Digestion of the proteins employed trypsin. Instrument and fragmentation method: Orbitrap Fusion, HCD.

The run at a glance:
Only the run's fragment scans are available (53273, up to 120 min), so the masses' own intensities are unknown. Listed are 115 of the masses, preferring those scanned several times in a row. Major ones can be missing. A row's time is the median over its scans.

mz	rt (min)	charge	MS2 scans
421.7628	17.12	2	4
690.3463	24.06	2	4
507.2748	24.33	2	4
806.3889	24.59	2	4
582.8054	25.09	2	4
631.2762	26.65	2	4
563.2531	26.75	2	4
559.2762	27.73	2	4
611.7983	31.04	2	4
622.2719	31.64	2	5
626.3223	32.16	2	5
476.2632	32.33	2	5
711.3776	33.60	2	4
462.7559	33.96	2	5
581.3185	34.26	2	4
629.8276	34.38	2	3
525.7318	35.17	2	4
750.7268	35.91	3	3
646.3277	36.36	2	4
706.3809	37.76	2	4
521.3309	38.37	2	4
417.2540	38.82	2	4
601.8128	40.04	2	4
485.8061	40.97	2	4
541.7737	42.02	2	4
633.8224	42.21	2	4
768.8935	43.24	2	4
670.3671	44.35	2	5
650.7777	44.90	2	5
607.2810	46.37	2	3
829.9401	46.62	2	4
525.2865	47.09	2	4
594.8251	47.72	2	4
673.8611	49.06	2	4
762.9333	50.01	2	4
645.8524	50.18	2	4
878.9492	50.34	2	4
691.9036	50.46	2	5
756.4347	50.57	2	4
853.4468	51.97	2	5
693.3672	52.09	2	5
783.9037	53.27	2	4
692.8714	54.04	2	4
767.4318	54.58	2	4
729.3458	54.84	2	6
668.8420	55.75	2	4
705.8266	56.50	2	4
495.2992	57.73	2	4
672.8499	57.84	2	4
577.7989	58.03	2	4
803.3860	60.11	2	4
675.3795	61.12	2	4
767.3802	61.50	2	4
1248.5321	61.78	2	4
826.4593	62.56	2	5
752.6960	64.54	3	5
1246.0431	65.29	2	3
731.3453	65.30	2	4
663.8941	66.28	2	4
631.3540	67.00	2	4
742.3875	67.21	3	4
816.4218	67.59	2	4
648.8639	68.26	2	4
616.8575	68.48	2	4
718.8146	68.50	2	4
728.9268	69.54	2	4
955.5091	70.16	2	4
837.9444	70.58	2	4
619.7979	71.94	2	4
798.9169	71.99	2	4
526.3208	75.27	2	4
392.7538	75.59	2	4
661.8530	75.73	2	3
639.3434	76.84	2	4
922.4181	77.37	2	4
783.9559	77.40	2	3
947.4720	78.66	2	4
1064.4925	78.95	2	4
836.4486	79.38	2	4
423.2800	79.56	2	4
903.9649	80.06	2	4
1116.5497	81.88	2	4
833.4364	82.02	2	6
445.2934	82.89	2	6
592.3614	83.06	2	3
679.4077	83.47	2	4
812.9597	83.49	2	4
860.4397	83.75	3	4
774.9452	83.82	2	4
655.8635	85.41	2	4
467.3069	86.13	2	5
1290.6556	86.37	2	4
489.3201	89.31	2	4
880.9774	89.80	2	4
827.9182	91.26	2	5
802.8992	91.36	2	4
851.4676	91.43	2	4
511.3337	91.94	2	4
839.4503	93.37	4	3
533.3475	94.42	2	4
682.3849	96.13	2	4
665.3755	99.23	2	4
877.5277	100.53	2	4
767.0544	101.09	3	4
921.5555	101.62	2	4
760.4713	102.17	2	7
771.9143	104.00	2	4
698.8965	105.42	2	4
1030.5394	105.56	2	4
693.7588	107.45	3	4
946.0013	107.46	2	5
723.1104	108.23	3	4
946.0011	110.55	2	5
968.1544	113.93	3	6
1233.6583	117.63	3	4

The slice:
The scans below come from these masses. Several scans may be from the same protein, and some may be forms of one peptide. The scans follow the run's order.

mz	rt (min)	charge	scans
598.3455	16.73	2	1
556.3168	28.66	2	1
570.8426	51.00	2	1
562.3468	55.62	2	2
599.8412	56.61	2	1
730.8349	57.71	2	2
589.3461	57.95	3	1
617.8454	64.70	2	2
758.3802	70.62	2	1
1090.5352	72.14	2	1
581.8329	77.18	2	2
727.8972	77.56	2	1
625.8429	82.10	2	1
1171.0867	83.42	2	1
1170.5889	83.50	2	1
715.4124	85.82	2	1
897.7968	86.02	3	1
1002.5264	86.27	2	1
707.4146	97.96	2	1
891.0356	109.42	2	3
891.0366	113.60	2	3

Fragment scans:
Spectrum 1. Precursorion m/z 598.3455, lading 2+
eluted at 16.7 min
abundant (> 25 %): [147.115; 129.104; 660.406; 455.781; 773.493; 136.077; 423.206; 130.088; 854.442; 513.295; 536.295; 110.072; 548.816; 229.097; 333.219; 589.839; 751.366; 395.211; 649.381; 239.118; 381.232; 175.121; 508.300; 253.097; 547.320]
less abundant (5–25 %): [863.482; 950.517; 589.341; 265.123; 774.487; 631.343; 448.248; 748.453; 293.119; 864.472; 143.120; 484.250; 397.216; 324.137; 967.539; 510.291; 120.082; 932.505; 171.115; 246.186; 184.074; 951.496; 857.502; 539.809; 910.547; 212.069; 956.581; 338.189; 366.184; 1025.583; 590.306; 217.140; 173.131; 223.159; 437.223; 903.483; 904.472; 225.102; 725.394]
Assigned peaks: y1 +K at 147.115 | y2 +V at 246.186 | y3 +S at 333.219 | y4 +D at 448.248 | y5 +V at 547.320 | y6 +L at 660.406 | y7 +I at 773.493 | y8 +H at 910.547 | y8 2+ at 455.781 | y9 +D at 1025.583 | y9 2+ at 513.295 | y10 2+ +A at 548.816 | b2 +VA at 171.115 | b4 +DH at 423.206 | b5 +I at 536.295 | b6 +L at 649.381 | b7 +V at 748.453 | b8 +D at 863.482 | b9 +S at 950.517 | y1-H2O at 129.104 | y1-NH3 at 130.088 | y10-H2O 2+ at 539.809 | b9-H2O at 932.505 | a2 at 143.120 | a4 at 395.211 | a5 at 508.300 | precursor-H2O 2+ at 589.341 | precursor-NH3 2+ at 589.839 | internal-ADH at 324.137 | internal-DHI at 366.184 | internal-ADHI at 437.223 | immonium H at 110.072
Candidates:
#1 VADHILVDSVK [almost certain]

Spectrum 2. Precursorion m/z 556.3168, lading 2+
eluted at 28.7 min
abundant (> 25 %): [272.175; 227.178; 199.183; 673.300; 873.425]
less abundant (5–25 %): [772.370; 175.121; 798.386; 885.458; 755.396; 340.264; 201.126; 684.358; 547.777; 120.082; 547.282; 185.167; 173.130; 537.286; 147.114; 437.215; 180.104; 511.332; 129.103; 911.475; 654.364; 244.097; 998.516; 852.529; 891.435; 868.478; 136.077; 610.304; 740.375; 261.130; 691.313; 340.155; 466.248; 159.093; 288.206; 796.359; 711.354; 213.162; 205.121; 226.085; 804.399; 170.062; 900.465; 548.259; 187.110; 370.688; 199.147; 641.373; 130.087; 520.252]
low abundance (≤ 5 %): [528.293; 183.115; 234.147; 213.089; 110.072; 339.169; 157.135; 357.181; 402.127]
Assigned peaks: y1 +R at 175.121 | y2 +P at 272.175 | y6 at 673.300 | y7 +V at 772.370 | y8 +L at 885.458 | b2 +IL at 227.178 | b3 +L at 340.264 | a2 at 199.183
Candidates:
#1 ILLVDGNDPR [almost certain]

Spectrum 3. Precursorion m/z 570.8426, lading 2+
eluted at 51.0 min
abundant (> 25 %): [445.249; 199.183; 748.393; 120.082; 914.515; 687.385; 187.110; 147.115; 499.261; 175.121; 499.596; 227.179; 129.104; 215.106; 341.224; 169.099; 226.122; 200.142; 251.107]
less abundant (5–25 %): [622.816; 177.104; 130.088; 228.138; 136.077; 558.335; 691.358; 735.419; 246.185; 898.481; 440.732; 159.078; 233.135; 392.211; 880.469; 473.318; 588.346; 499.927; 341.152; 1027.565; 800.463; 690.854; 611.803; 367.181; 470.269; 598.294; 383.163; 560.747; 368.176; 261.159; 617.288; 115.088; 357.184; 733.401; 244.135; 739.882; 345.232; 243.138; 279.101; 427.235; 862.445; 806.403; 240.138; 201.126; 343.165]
Assigned peaks: y1 +K at 147.115 | y2 +N at 261.159 | y4 +PS at 445.249 | y5 +I at 558.335 | y6 +E at 687.385 | y7 +I at 800.463 | y8 +N at 914.515 | b2 +IL at 227.179 | b3 +N at 341.224 | y1-H2O at 129.104 | y1-NH3 at 130.088 | y2-NH3 at 244.135 | y4-H2O at 427.235 | a2 at 199.183 | internal-NIE at 357.184 | internal-LNIE at 470.269
Candidates:
#1 ILNIEIPSNK [almost certain]

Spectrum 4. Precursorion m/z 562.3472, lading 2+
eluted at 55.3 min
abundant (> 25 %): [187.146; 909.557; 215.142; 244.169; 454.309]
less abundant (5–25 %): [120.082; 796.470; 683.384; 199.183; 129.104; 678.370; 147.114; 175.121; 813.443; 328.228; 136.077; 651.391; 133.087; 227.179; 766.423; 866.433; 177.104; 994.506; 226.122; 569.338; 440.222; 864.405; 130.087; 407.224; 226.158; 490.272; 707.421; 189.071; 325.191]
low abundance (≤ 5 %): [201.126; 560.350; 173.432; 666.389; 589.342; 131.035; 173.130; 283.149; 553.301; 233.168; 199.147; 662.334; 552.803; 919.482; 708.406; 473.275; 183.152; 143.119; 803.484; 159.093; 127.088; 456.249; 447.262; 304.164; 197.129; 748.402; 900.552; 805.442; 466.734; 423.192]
Assigned peaks: y1 +K at 147.114 | y2 +P at 244.169 | y4 +PL at 454.309 | y5 +D at 569.338 | y6 +N at 683.384 | y7 +I at 796.470 | y8 +L at 909.557 | b2 +TI at 215.142 | b3 +L at 328.228 | y1-H2O at 129.104 | y1-NH3 at 130.087 | y2-H2O at 226.158 | b2-H2O at 197.129 | a2 at 187.146 | internal-IL-CO at 199.183 | internal-IL at 227.179 | internal-INDP at 440.222 | internal-LIND at 456.249
Candidates:
#1 TILINDPLPK [almost certain]

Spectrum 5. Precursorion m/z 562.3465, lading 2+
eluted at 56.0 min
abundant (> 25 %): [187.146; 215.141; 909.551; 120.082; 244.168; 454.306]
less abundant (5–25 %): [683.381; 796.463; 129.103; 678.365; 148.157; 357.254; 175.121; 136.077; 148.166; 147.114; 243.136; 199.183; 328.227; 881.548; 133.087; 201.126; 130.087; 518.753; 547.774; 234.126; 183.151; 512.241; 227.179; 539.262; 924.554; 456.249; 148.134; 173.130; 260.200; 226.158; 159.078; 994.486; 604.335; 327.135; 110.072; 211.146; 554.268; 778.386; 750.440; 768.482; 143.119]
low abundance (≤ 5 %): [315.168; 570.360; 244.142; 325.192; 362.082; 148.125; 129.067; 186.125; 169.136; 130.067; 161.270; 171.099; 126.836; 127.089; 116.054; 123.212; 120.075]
Same precursor as scan 4. The peaks in common include that scan's b2, b3, y1, y2, y4, y6, y7 and y8.
Assigned peaks: y1 +K at 147.114 | y2 +P at 244.168 | y3 +L at 357.254 | y4 +P at 454.306 | y6 +ND at 683.381 | y7 +I at 796.463 | y8 +L at 909.551 | b2 +TI at 215.141 | b3 +L at 328.227 | y1-H2O at 129.103 | y1-NH3 at 130.087 | y2-H2O at 226.158 | a2 at 187.146 | internal-PL-CO at 183.151 | internal-IL-CO at 199.183 | internal-PL at 211.146 | internal-IL at 227.179 | internal-NDP at 327.135 | internal-LIND at 456.249
Candidates:
#1 TILINDPLPK [almost certain]

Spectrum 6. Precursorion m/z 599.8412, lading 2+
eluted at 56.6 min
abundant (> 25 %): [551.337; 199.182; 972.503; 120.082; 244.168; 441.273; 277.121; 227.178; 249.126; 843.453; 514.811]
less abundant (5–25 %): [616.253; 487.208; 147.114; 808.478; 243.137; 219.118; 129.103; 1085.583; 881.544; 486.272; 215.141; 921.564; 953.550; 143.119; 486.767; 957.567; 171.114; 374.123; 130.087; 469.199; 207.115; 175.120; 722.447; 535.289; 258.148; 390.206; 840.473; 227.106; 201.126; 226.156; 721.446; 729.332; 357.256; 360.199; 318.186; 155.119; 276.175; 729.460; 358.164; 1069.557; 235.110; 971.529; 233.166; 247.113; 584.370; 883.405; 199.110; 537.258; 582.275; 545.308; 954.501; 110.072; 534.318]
Assigned peaks: y1 +K at 147.114 | y2 +P at 244.168 | y3 +I at 357.256 | y7 at 843.453 | y8 +E at 972.503 | y9 +L at 1085.583 | b2 +IL at 227.178 | y1-H2O at 129.103 | y1-NH3 at 130.087 | y2-H2O at 226.156 | a2 at 199.182 | internal-LED at 358.164 | internal-EDE at 374.123 | internal-LEDE at 487.208
Candidates:
#1 ILEDEIEIPK [almost certain]

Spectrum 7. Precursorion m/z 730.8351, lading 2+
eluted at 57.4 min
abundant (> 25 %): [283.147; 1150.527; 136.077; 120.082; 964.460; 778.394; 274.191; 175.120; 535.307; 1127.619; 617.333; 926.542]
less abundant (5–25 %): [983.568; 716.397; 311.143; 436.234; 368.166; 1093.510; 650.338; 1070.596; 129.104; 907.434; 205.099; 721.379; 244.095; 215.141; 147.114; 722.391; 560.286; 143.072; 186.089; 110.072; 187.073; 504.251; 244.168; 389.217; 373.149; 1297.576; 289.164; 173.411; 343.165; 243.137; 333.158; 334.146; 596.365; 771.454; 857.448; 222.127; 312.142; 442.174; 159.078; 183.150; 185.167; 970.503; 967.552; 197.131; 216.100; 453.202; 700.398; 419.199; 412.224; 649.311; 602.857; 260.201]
Assigned peaks: y1 +R at 175.120 | y2 +N at 289.164 | y3 +F at 436.234 | y4 +V at 535.307 | y5 +D at 650.338 | y6 +A at 721.379 | y7 +G at 778.394 | y8 +E at 907.434 | y9 +G at 964.460 | y10 +E at 1093.510 | y11 +G at 1150.527 | y12 +F at 1297.576 | y12 2+ at 649.311 | b2 +YF at 311.143 | b3 +G at 368.166 | y3-NH3 at 419.199 | a2 at 283.147 | internal-GE-CO at 159.078 | internal-GE at 187.073 | internal-GEG at 244.095 | internal-FGE at 334.146 | internal-GADV at 343.165 | immonium F at 120.082 | immonium Y at 136.077
Candidates:
#1 YFGEGEGADVFNR [almost certain]
Probable second peptide in the scan: FGQGSGPIVLDDVR, charge 2, m/z 730.39; its peaks: b2 at 205.099 | y2 at 274.191 | b3 at 333.158 | y3 at 389.217 | y4 at 504.251 | y5 at 617.333 | y8 at 926.542 | y9 at 983.568 | y10 at 1070.596 | y11 at 1127.619

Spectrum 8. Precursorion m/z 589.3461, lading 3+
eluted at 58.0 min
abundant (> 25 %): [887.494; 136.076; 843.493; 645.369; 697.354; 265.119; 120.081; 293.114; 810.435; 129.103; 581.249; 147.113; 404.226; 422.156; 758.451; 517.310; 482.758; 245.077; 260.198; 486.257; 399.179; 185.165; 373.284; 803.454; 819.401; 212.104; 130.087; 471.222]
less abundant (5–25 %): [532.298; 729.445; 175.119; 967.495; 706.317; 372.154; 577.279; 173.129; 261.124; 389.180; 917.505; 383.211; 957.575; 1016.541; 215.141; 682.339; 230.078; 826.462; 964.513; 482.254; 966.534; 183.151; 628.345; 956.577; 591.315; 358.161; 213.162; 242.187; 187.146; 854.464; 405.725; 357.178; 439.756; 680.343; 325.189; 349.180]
Assigned peaks: y1 +K at 147.113 | y2 +L at 260.198 | y3 +I at 373.284 | y3 2+ at 187.146 | y6 +EQV at 729.445 | y7 +N at 843.493 | y8 +L at 956.577 | b2 +LK at 242.187 | b4 +ED at 486.257 | b6 +PN at 697.354 | b6 2+ at 349.180 | b7 +L at 810.435 | b7 2+ at 405.725 | y1-H2O at 129.103 | y1-NH3 at 130.087 | y7-NH3 at 826.462 | internal-PNL at 325.189 | internal-LNE at 357.178 | internal-NEQ at 372.154 | internal-NEQV at 471.222
Candidates:
#1 LKEDPNLLNEQVILK [almost certain]

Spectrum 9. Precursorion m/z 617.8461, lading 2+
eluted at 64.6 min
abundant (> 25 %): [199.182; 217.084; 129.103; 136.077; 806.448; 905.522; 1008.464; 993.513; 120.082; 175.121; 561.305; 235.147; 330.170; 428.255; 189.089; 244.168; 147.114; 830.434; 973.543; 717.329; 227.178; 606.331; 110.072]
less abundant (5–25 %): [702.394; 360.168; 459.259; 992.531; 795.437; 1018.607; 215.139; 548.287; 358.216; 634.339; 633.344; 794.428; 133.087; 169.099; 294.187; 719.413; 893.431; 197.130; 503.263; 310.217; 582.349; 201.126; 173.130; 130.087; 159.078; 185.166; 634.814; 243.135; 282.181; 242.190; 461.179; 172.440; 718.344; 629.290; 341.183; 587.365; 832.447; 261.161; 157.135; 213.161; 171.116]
Assigned peaks: y1 +K at 147.114 | y2 +P at 244.168 | y3 +N at 358.216 | y4 +T at 459.259 | y5 +F at 606.331 | y6 +L at 719.413 | y7 +S at 806.448 | y8 +V at 905.522 | y9 +I at 1018.607 | b2 +SE at 217.084 | b3 +I at 330.170 | y1-H2O at 129.103 | y1-NH3 at 130.087 | y3-NH3 at 341.183 | y6-NH3 at 702.394 | a2 at 189.089 | immonium F at 120.082
Candidates:
#1 SEIVSLFTNPK [almost certain]

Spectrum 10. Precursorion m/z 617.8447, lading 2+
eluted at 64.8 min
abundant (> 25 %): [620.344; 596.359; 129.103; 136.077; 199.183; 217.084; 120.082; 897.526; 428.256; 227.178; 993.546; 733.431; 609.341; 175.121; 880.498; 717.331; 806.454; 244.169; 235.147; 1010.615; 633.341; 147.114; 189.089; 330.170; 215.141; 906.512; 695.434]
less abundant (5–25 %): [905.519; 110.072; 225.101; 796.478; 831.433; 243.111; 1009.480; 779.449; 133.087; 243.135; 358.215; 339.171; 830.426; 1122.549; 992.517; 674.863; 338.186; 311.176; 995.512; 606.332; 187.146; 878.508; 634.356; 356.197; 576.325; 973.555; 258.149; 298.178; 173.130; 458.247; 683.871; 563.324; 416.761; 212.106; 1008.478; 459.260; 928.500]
Same precursor as scan 9 and at about the same time. Shared peaks include that scan's b3, y1, y2, y3, y4, y5, y7 and y8.
Assigned peaks: y1 +K at 147.114 | y2 +P at 244.169 | y3 +N at 358.215 | y4 +T at 459.260 | y5 +F at 606.332 | y7 +SL at 806.454 | y8 +V at 905.519 | b2 +SE at 217.084 | b3 +I at 330.170 | y1-H2O at 129.103 | a2 at 189.089 | immonium F at 120.082
Candidates:
#1 SEIVSLFTNPK [almost certain]
Probable second peptide in the scan: QNLFLGSLTSR, charge 2, m/z 618.35; its peaks: y1 at 175.121 | b2 at 243.111 | b3 at 356.197 | y5 at 563.324 | y6 at 620.344 | y7 at 733.431 | y8 at 880.498

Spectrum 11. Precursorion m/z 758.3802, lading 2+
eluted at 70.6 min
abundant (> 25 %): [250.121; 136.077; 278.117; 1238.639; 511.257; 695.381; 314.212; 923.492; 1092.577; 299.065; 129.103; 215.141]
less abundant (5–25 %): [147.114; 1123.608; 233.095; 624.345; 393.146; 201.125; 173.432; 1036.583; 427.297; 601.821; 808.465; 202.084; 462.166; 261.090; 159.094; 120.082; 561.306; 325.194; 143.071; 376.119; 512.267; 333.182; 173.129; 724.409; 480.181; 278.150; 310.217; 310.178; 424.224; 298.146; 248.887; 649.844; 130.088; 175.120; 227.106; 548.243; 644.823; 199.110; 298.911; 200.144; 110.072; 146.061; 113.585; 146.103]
Assigned peaks: y1 +K at 147.114 | y2 +Y at 310.178 | y3 +N at 424.224 | y4 +S at 511.257 | y5 +L at 624.345 | y6 +A at 695.381 | y7 +I at 808.465 | y8 +D at 923.492 | y9 +L at 1036.583 | y10 +S at 1123.608 | y11 +D at 1238.639 | b2 +NY at 278.117 | b3 +D at 393.146 | b4 +S at 480.181 | y1-H2O at 129.103 | y1-NH3 at 130.088 | b2-NH3 at 261.090 | b3-NH3 at 376.119 | b4-H2O at 462.166 | a2 at 250.121 | internal-SL-CO at 173.129 | internal-SL at 201.125 | internal-SN at 202.084 | immonium Y at 136.077
Candidates:
#1 NYDSLDIALSNYK [almost certain]

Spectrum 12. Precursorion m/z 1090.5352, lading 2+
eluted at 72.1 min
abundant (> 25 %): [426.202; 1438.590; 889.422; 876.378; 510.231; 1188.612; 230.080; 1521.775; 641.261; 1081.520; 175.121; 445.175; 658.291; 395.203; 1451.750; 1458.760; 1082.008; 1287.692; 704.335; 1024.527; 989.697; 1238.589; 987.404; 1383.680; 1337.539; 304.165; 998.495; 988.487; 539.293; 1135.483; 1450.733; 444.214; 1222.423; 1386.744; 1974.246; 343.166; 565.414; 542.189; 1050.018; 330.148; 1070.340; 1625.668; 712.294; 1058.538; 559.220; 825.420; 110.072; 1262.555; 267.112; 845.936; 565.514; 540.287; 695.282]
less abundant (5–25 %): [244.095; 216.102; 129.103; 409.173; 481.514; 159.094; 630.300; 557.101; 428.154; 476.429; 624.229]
Assigned peaks: y3 +M[Oxidation]TK at 395.203 | y4 +D at 510.231 | y7 +HEI at 889.422 | y8 +V at 988.487 | y10 +SL at 1188.612 | y11 +V at 1287.692 | y12 +Y at 1450.733 | y13 +A at 1521.775 | b3 +NSQ at 330.148 | b4 +D at 445.175 | b5 +N at 559.220 | b6 +V at 658.291 | y1-H2O at 129.103 | y7-CH4SO at 825.420 | y12-CH4SO at 1386.744 | b4-NH3 at 428.154 | b5-NH3 at 542.189 | b6-NH3 at 641.261 | b7-NH3 at 712.294 | precursor-NH3 2+ at 1081.520 | immonium H at 110.072
Candidates:
#1 NSQDNVAYVSLVHEIDM[Oxidation]TK picked at isotope +1 [almost certain]

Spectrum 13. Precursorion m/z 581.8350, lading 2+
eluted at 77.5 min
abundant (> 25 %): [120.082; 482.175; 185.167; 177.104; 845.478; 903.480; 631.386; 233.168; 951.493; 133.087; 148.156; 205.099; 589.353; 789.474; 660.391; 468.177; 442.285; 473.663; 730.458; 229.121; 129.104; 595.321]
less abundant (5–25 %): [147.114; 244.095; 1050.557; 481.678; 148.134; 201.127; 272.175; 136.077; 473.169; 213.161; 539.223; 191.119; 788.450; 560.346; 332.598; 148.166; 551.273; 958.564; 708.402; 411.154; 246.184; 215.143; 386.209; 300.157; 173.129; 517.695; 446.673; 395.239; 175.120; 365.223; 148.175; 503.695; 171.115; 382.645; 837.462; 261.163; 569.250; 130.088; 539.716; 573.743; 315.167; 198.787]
Assigned peaks: y1 +K at 147.114 | y2 +V at 246.184 | y5 +SNL at 560.346 | y6 +A at 631.386 | y7 +V at 730.458 | y8 +D at 845.478 | y9 +I at 958.564 | b2 +GF at 205.099 | y1-H2O at 129.104 | y1-NH3 at 130.088 | a2 at 177.104 | internal-SNL at 315.167 | internal-ASNL at 386.209 | immonium F at 120.082
Candidates:
#1 GFIDVASNLVK [almost certain]

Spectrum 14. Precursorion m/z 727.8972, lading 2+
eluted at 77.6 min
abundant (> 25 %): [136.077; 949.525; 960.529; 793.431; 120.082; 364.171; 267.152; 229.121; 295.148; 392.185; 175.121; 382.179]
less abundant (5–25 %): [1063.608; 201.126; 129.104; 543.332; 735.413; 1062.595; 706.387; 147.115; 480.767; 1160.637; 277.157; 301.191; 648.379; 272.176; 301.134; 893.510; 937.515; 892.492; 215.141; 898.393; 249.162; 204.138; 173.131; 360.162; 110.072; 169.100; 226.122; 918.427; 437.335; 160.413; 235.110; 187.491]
Assigned peaks: y1 +K at 147.115 | y5 at 648.379 | y6 +S at 735.413 | y8 +PQ at 960.529 | y8 2+ at 480.767 | y10 +SL at 1160.637 | b2 +FF at 295.148 | b3 +S at 382.179 | y1-H2O at 129.104 | b3-H2O at 364.171 | a2 at 267.152 | internal-SL-CO at 173.131 | internal-SL at 201.126 | internal-PQ at 226.122 | internal-FS at 235.110 | internal-LY-CO at 249.162 | internal-LY at 277.157 | immonium F at 120.082 | immonium Y at 136.077
Candidates:
#1 FFSLPQSPQLYK [almost certain]
Probable second peptide in the scan: LDYLGVSYGLTPR, charge 2, m/z 727.40; its peaks: y1 at 175.121 | b2 at 229.121 | y2 at 272.176 | b3 at 392.185 | y5 at 543.332 | y7 at 793.431 | y9 at 949.525

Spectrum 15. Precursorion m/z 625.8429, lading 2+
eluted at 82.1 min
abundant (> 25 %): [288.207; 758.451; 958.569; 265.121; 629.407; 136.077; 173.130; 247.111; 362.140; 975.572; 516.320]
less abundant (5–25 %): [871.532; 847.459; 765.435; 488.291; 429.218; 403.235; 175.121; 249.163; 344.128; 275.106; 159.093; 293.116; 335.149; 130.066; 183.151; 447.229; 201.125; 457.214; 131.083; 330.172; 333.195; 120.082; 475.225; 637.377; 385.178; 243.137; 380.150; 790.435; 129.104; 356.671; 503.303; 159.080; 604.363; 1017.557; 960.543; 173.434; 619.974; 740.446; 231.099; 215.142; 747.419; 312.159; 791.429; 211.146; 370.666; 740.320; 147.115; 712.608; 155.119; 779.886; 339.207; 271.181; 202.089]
Assigned peaks: y1 +R at 175.121 | y2 +L at 288.207 | y3 +D at 403.235 | y4 +I at 516.320 | y5 +L at 629.407 | y6 +E at 758.451 | y7 +I at 871.532 | y8 +S at 958.569 | b2 +EY at 293.116 | b3 +S at 380.150 | y2-NH3 at 271.181 | y6-H2O at 740.446 | b2-H2O at 275.106 | b3-H2O at 362.140 | b4-H2O at 475.225 | a2 at 265.121 | internal-SI-CO at 173.130 | internal-SI at 201.125 | internal-IE-CO at 215.142 | internal-IE at 243.137 | internal-SIE-H2O at 312.159 | internal-SIE at 330.172 | immonium Y at 136.077
Candidates:
#1 EYSIELIDLR [almost certain]

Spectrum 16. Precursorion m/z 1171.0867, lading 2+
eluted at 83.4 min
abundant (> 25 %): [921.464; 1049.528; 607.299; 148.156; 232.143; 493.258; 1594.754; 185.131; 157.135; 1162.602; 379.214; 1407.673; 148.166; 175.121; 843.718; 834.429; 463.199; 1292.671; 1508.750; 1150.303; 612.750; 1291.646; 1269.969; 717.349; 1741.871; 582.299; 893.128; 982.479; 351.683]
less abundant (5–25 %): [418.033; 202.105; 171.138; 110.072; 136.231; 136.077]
Assigned peaks: y1 +R at 175.121 | y2 +G at 232.143 | y3 +F at 379.214 | y4 +N at 493.258 | y5 +N at 607.299 | y7 +NL at 834.429 | y8 +S at 921.464 | y9 +Q at 1049.528 | y10 +L at 1162.602 | y11 +E at 1291.646 | y14 +STD at 1594.754 | b2 +AI at 185.131 | b6-NH3 at 582.299 | a2 at 157.135 | internal-SNNF at 463.199
Candidates:
#1 AIVSNNFSTDELQSNLNNFGR picked at isotope +1 [almost certain]

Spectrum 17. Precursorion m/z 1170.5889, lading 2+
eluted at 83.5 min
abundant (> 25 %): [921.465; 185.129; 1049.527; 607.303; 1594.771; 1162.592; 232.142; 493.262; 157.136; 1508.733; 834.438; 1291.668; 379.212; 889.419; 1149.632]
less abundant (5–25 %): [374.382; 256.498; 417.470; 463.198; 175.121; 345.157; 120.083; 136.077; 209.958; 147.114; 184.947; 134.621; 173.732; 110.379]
Assigned peaks: y1 +R at 175.121 | y2 +G at 232.142 | y3 +F at 379.212 | y4 +N at 493.262 | y5 +N at 607.303 | y7 +NL at 834.438 | y8 +S at 921.465 | y9 +Q at 1049.527 | y10 +L at 1162.592 | y11 +E at 1291.668 | y14 +STD at 1594.771 | b2 +AI at 185.129 | a2 at 157.136 | internal-SNNF at 463.198 | immonium F at 120.083
Candidates:
#1 AIVSNNFSTDELQSNLNNFGR [highly likely]

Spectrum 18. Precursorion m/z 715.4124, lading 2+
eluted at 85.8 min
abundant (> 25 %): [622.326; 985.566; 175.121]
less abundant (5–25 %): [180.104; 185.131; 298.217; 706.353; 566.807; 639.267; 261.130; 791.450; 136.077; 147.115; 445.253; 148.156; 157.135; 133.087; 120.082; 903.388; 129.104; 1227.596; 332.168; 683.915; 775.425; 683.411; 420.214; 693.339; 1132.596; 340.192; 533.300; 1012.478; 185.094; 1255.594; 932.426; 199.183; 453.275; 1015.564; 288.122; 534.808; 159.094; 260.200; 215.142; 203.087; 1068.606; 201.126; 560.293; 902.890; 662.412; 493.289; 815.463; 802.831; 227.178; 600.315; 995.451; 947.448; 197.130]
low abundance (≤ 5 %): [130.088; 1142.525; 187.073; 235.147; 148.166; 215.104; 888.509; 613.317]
Assigned peaks: y1 +K at 147.115 | y4 +SGE at 420.214 | y5 +I at 533.300 | y7 +EI at 775.425 | y8 +L at 888.509 | y9 +P at 985.566 | y9 2+ at 493.289 | y10 +M[Oxidation] at 1132.596 | y10 2+ at 566.807 | b2 +LA at 185.131 | b3 +I at 298.217 | b4 +M[Oxidation] at 445.253 | y1-H2O at 129.104 | y1-NH3 at 130.088 | y10-CH4SO at 1068.606 | y10-CH4SO 2+ at 534.808 | a2 at 157.135 | precursor-CH4SO 2+ at 683.411 | internal-AIM[Oxidation] at 332.168 | internal-PLE at 340.192 | internal-PLEI at 453.275 | precursor-CH4SO 2+ isotope at 683.915
Candidates:
#1 LAIM[Oxidation]PLEIISGEK [almost certain]

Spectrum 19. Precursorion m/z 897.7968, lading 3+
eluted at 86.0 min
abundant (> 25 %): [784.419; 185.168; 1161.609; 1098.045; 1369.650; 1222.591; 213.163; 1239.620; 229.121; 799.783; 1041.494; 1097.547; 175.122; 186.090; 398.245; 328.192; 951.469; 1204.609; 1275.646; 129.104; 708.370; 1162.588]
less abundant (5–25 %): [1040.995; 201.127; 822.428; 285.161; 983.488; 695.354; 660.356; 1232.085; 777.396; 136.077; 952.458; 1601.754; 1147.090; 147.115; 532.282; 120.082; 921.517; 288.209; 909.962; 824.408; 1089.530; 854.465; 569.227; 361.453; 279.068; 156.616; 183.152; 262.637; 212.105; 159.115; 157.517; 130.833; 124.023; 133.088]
Assigned peaks: y1 +R at 175.122 | y2 +I at 288.209 | y7 at 951.469 | y9 +PL at 1161.609 | y10 +N at 1275.646 | y16 2+ at 983.488 | y17 2+ +D at 1040.995 | y18 2+ +I at 1097.547 | y21 2+ +ANV at 1239.620 | b2 +VI at 213.163 | b4 +AN at 398.245 | a2 at 185.168 | internal-ANV at 285.161 | internal-VID at 328.192 | immonium F at 120.082 | immonium Y at 136.077 | y17 2+ isotope at 1041.494 | y18 2+ isotope at 1098.045
Candidates:
#1 VIANVIDFGDENKNPLQDYQEIR picked at isotope +1 [highly likely]

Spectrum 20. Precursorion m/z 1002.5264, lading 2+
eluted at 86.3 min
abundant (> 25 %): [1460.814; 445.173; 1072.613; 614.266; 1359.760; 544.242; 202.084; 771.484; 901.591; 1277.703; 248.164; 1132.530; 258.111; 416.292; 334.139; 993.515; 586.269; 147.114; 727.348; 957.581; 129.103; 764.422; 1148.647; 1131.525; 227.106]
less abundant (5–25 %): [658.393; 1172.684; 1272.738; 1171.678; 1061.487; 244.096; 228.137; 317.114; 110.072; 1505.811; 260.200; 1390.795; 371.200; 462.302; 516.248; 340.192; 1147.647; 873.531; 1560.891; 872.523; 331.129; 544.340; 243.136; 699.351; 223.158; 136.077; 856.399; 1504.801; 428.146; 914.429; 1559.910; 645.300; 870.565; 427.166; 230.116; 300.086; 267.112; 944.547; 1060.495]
Assigned peaks: y1 +K at 147.114 | y2 +L at 260.200 | y4 +GV at 416.292 | y6 +NQ at 658.393 | y7 +L at 771.484 | y8 +V at 870.565 | y9 +S at 957.581 | y10 +D at 1072.613 | y11 +V at 1171.678 | y12 +T at 1272.738 | y13 +S at 1359.760 | y14 +T at 1460.814 | b2 +NS at 202.084 | b3 +D at 317.114 | b4 +Q at 445.173 | b5 +V at 544.242 | b6 +T at 645.300 | y1-H2O at 129.103 | b3-NH3 at 300.086 | b4-H2O at 427.166 | b4-NH3 at 428.146 | b9-H2O at 914.429 | a5 at 516.248 | precursor-H2O 2+ at 993.515 | internal-QV at 228.137 | internal-DQ at 244.096 | internal-SDQ at 331.129 | y11 isotope at 1172.684
Candidates:
#1 NSDQVTSTVDSVLNQGVLK [almost certain]
Probable second peptide in the scan: AEFEHIEGFAPELATLTK, charge 2, m/z 1002.02; its peaks: y2 at 248.164 | b5 at 614.266 | b6 at 727.348 | y8 at 872.523 | b10 at 1131.525 | y11 at 1147.647

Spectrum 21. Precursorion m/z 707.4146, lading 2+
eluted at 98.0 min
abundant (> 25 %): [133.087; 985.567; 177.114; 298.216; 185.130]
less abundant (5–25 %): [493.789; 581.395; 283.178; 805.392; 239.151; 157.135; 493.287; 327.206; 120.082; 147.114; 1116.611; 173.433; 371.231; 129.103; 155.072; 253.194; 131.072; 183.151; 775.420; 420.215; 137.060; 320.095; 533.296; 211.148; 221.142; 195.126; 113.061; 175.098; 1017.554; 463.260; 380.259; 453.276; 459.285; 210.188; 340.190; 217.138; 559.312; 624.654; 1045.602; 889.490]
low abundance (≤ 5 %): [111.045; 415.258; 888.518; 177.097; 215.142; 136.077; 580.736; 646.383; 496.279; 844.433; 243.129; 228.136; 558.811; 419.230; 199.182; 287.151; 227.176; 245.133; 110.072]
Relative to scan 18, the neutral mass is about 16.00 Da lighter. Recurring here: that scan's b2, b3, y1, y4, y5, y8, y9 and y9 2+. Moved by the same mass, divided by the ion's charge: that scan's y10 to 1116.611, y10 2+ to 558.811.
Assigned peaks: y1 +K at 147.114 | y4 +SGE at 420.215 | y5 +I at 533.296 | y6 +I at 646.383 | y8 +LE at 888.518 | y9 +P at 985.567 | y9 2+ at 493.287 | y10 +M at 1116.611 | y10 2+ at 558.811 | b2 +LA at 185.130 | b3 +I at 298.216 | y1-H2O at 129.103 | a2 at 157.135 | internal-PLE at 340.190 | internal-IISG at 371.231 | internal-PLEI at 453.276 | y10 2+ isotope at 559.312
Candidates:
#1 LAIMPLEIISGEK [almost certain]

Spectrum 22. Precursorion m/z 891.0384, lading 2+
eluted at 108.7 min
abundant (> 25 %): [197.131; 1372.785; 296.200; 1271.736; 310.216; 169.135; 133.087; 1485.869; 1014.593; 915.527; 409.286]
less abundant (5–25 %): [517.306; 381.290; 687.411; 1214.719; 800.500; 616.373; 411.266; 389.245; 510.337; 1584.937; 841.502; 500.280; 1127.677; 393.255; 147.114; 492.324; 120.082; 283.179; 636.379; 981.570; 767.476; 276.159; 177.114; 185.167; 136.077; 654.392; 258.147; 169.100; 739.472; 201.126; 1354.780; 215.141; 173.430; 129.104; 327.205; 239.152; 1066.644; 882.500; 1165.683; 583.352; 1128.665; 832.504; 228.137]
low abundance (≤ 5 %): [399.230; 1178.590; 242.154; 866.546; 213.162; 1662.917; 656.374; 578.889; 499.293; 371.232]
Assigned peaks: y1 +K at 147.114 | y2 +E at 276.159 | y3 +L at 389.245 | y4 +Q at 517.306 | y5 +V at 616.373 | y6 +A at 687.411 | y7 +L at 800.500 | y8 +D at 915.527 | y9 +V at 1014.593 | y10 +L at 1127.677 | y11 +S at 1214.719 | y12 +G at 1271.736 | y13 +T at 1372.785 | y14 +I at 1485.869 | y15 +V at 1584.937 | y16 2+ +P at 841.502 | b2 +VP at 197.131 | b3 +V at 296.200 | b4 +I at 409.286 | b5 +T at 510.337 | b7 +GS at 654.392 | b8 +L at 767.476 | b9 +V at 866.546 | b10 +D at 981.570 | y1-H2O at 129.104 | y2-H2O at 258.147 | y3-H2O at 371.232 | y4-H2O at 499.293 | y4-NH3 at 500.280 | y13-H2O at 1354.780 | y16-H2O 2+ at 832.504 | b5-H2O at 492.324 | b7-H2O at 636.379 | a2 at 169.135 | a4 at 381.290 | internal-VI-CO at 185.167 | internal-SL at 201.126 | internal-VI at 213.162 | internal-IT at 215.141 | internal-VQ at 228.137 | internal-QL at 242.154 | internal-PVI at 310.216 | internal-VDLA at 399.230 | internal-PVIT at 411.266
Candidates:
#1 VPVITGSLVDLAVQLEK [almost certain]

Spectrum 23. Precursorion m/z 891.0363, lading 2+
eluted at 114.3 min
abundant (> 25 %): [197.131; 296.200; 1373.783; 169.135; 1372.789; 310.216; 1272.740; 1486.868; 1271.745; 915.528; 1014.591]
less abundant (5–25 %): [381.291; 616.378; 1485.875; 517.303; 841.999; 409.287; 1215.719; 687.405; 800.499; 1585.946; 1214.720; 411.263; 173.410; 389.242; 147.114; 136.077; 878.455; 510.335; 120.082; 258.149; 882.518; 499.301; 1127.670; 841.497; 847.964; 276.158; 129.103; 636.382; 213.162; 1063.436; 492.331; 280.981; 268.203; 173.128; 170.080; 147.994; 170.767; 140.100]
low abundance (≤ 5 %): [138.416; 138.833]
The same precursor as scan 22, but 6 min later. Recurring here: scan 22's y8, y9, y10, y11, y12, y13, y14 and y16 2+.
Assigned peaks: y1 +K at 147.114 | y2 +E at 276.158 | y3 +L at 389.242 | y4 +Q at 517.303 | y5 +V at 616.378 | y6 +A at 687.405 | y7 +L at 800.499 | y8 +D at 915.528 | y9 +V at 1014.591 | y10 +L at 1127.670 | y11 +S at 1214.720 | y12 +G at 1271.745 | y13 +T at 1372.789 | y14 +I at 1485.875 | y16 2+ +PV at 841.497 | b2 +VP at 197.131 | b3 +V at 296.200 | b4 +I at 409.287 | b5 +T at 510.335 | y1-H2O at 129.103 | y2-H2O at 258.149 | y4-H2O at 499.301 | b5-H2O at 492.331 | b7-H2O at 636.382 | a2 at 169.135 | a3 at 268.203 | a4 at 381.291 | precursor-NH3 2+ at 882.518 | internal-VI at 213.162 | internal-PVI at 310.216 | internal-PVIT at 411.263 | y11 isotope at 1215.719 | y12 isotope at 1272.740 | y13 isotope at 1373.783 | y14 isotope at 1486.868
Candidates:
#1 VPVITGSLVDLAVQLEK [almost certain]

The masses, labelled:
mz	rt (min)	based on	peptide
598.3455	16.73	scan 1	VADHILVDSVK
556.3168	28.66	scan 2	ILLVDGNDPR
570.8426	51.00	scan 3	ILNIEIPSNK
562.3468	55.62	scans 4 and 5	TILINDPLPK
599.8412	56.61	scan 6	ILEDEIEIPK
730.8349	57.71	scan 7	YFGEGEGADVFNR
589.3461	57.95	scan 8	LKEDPNLLNEQVILK
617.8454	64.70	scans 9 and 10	SEIVSLFTNPK
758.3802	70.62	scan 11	NYDSLDIALSNYK
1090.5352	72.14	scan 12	NSQDNVAYVSLVHEIDM[Oxidation]TK picked at isotope +1
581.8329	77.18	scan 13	GFIDVASNLVK
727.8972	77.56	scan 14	FFSLPQSPQLYK
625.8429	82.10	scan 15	EYSIELIDLR
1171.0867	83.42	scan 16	AIVSNNFSTDELQSNLNNFGR picked at isotope +1
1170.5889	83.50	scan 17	AIVSNNFSTDELQSNLNNFGR
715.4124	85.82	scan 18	LAIM[Oxidation]PLEIISGEK
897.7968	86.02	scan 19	VIANVIDFGDENKNPLQDYQEIR picked at isotope +1
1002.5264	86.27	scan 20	NSDQVTSTVDSVLNQGVLK
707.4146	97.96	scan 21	LAIMPLEIISGEK
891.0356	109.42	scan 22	VPVITGSLVDLAVQLEK
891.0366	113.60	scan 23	VPVITGSLVDLAVQLEK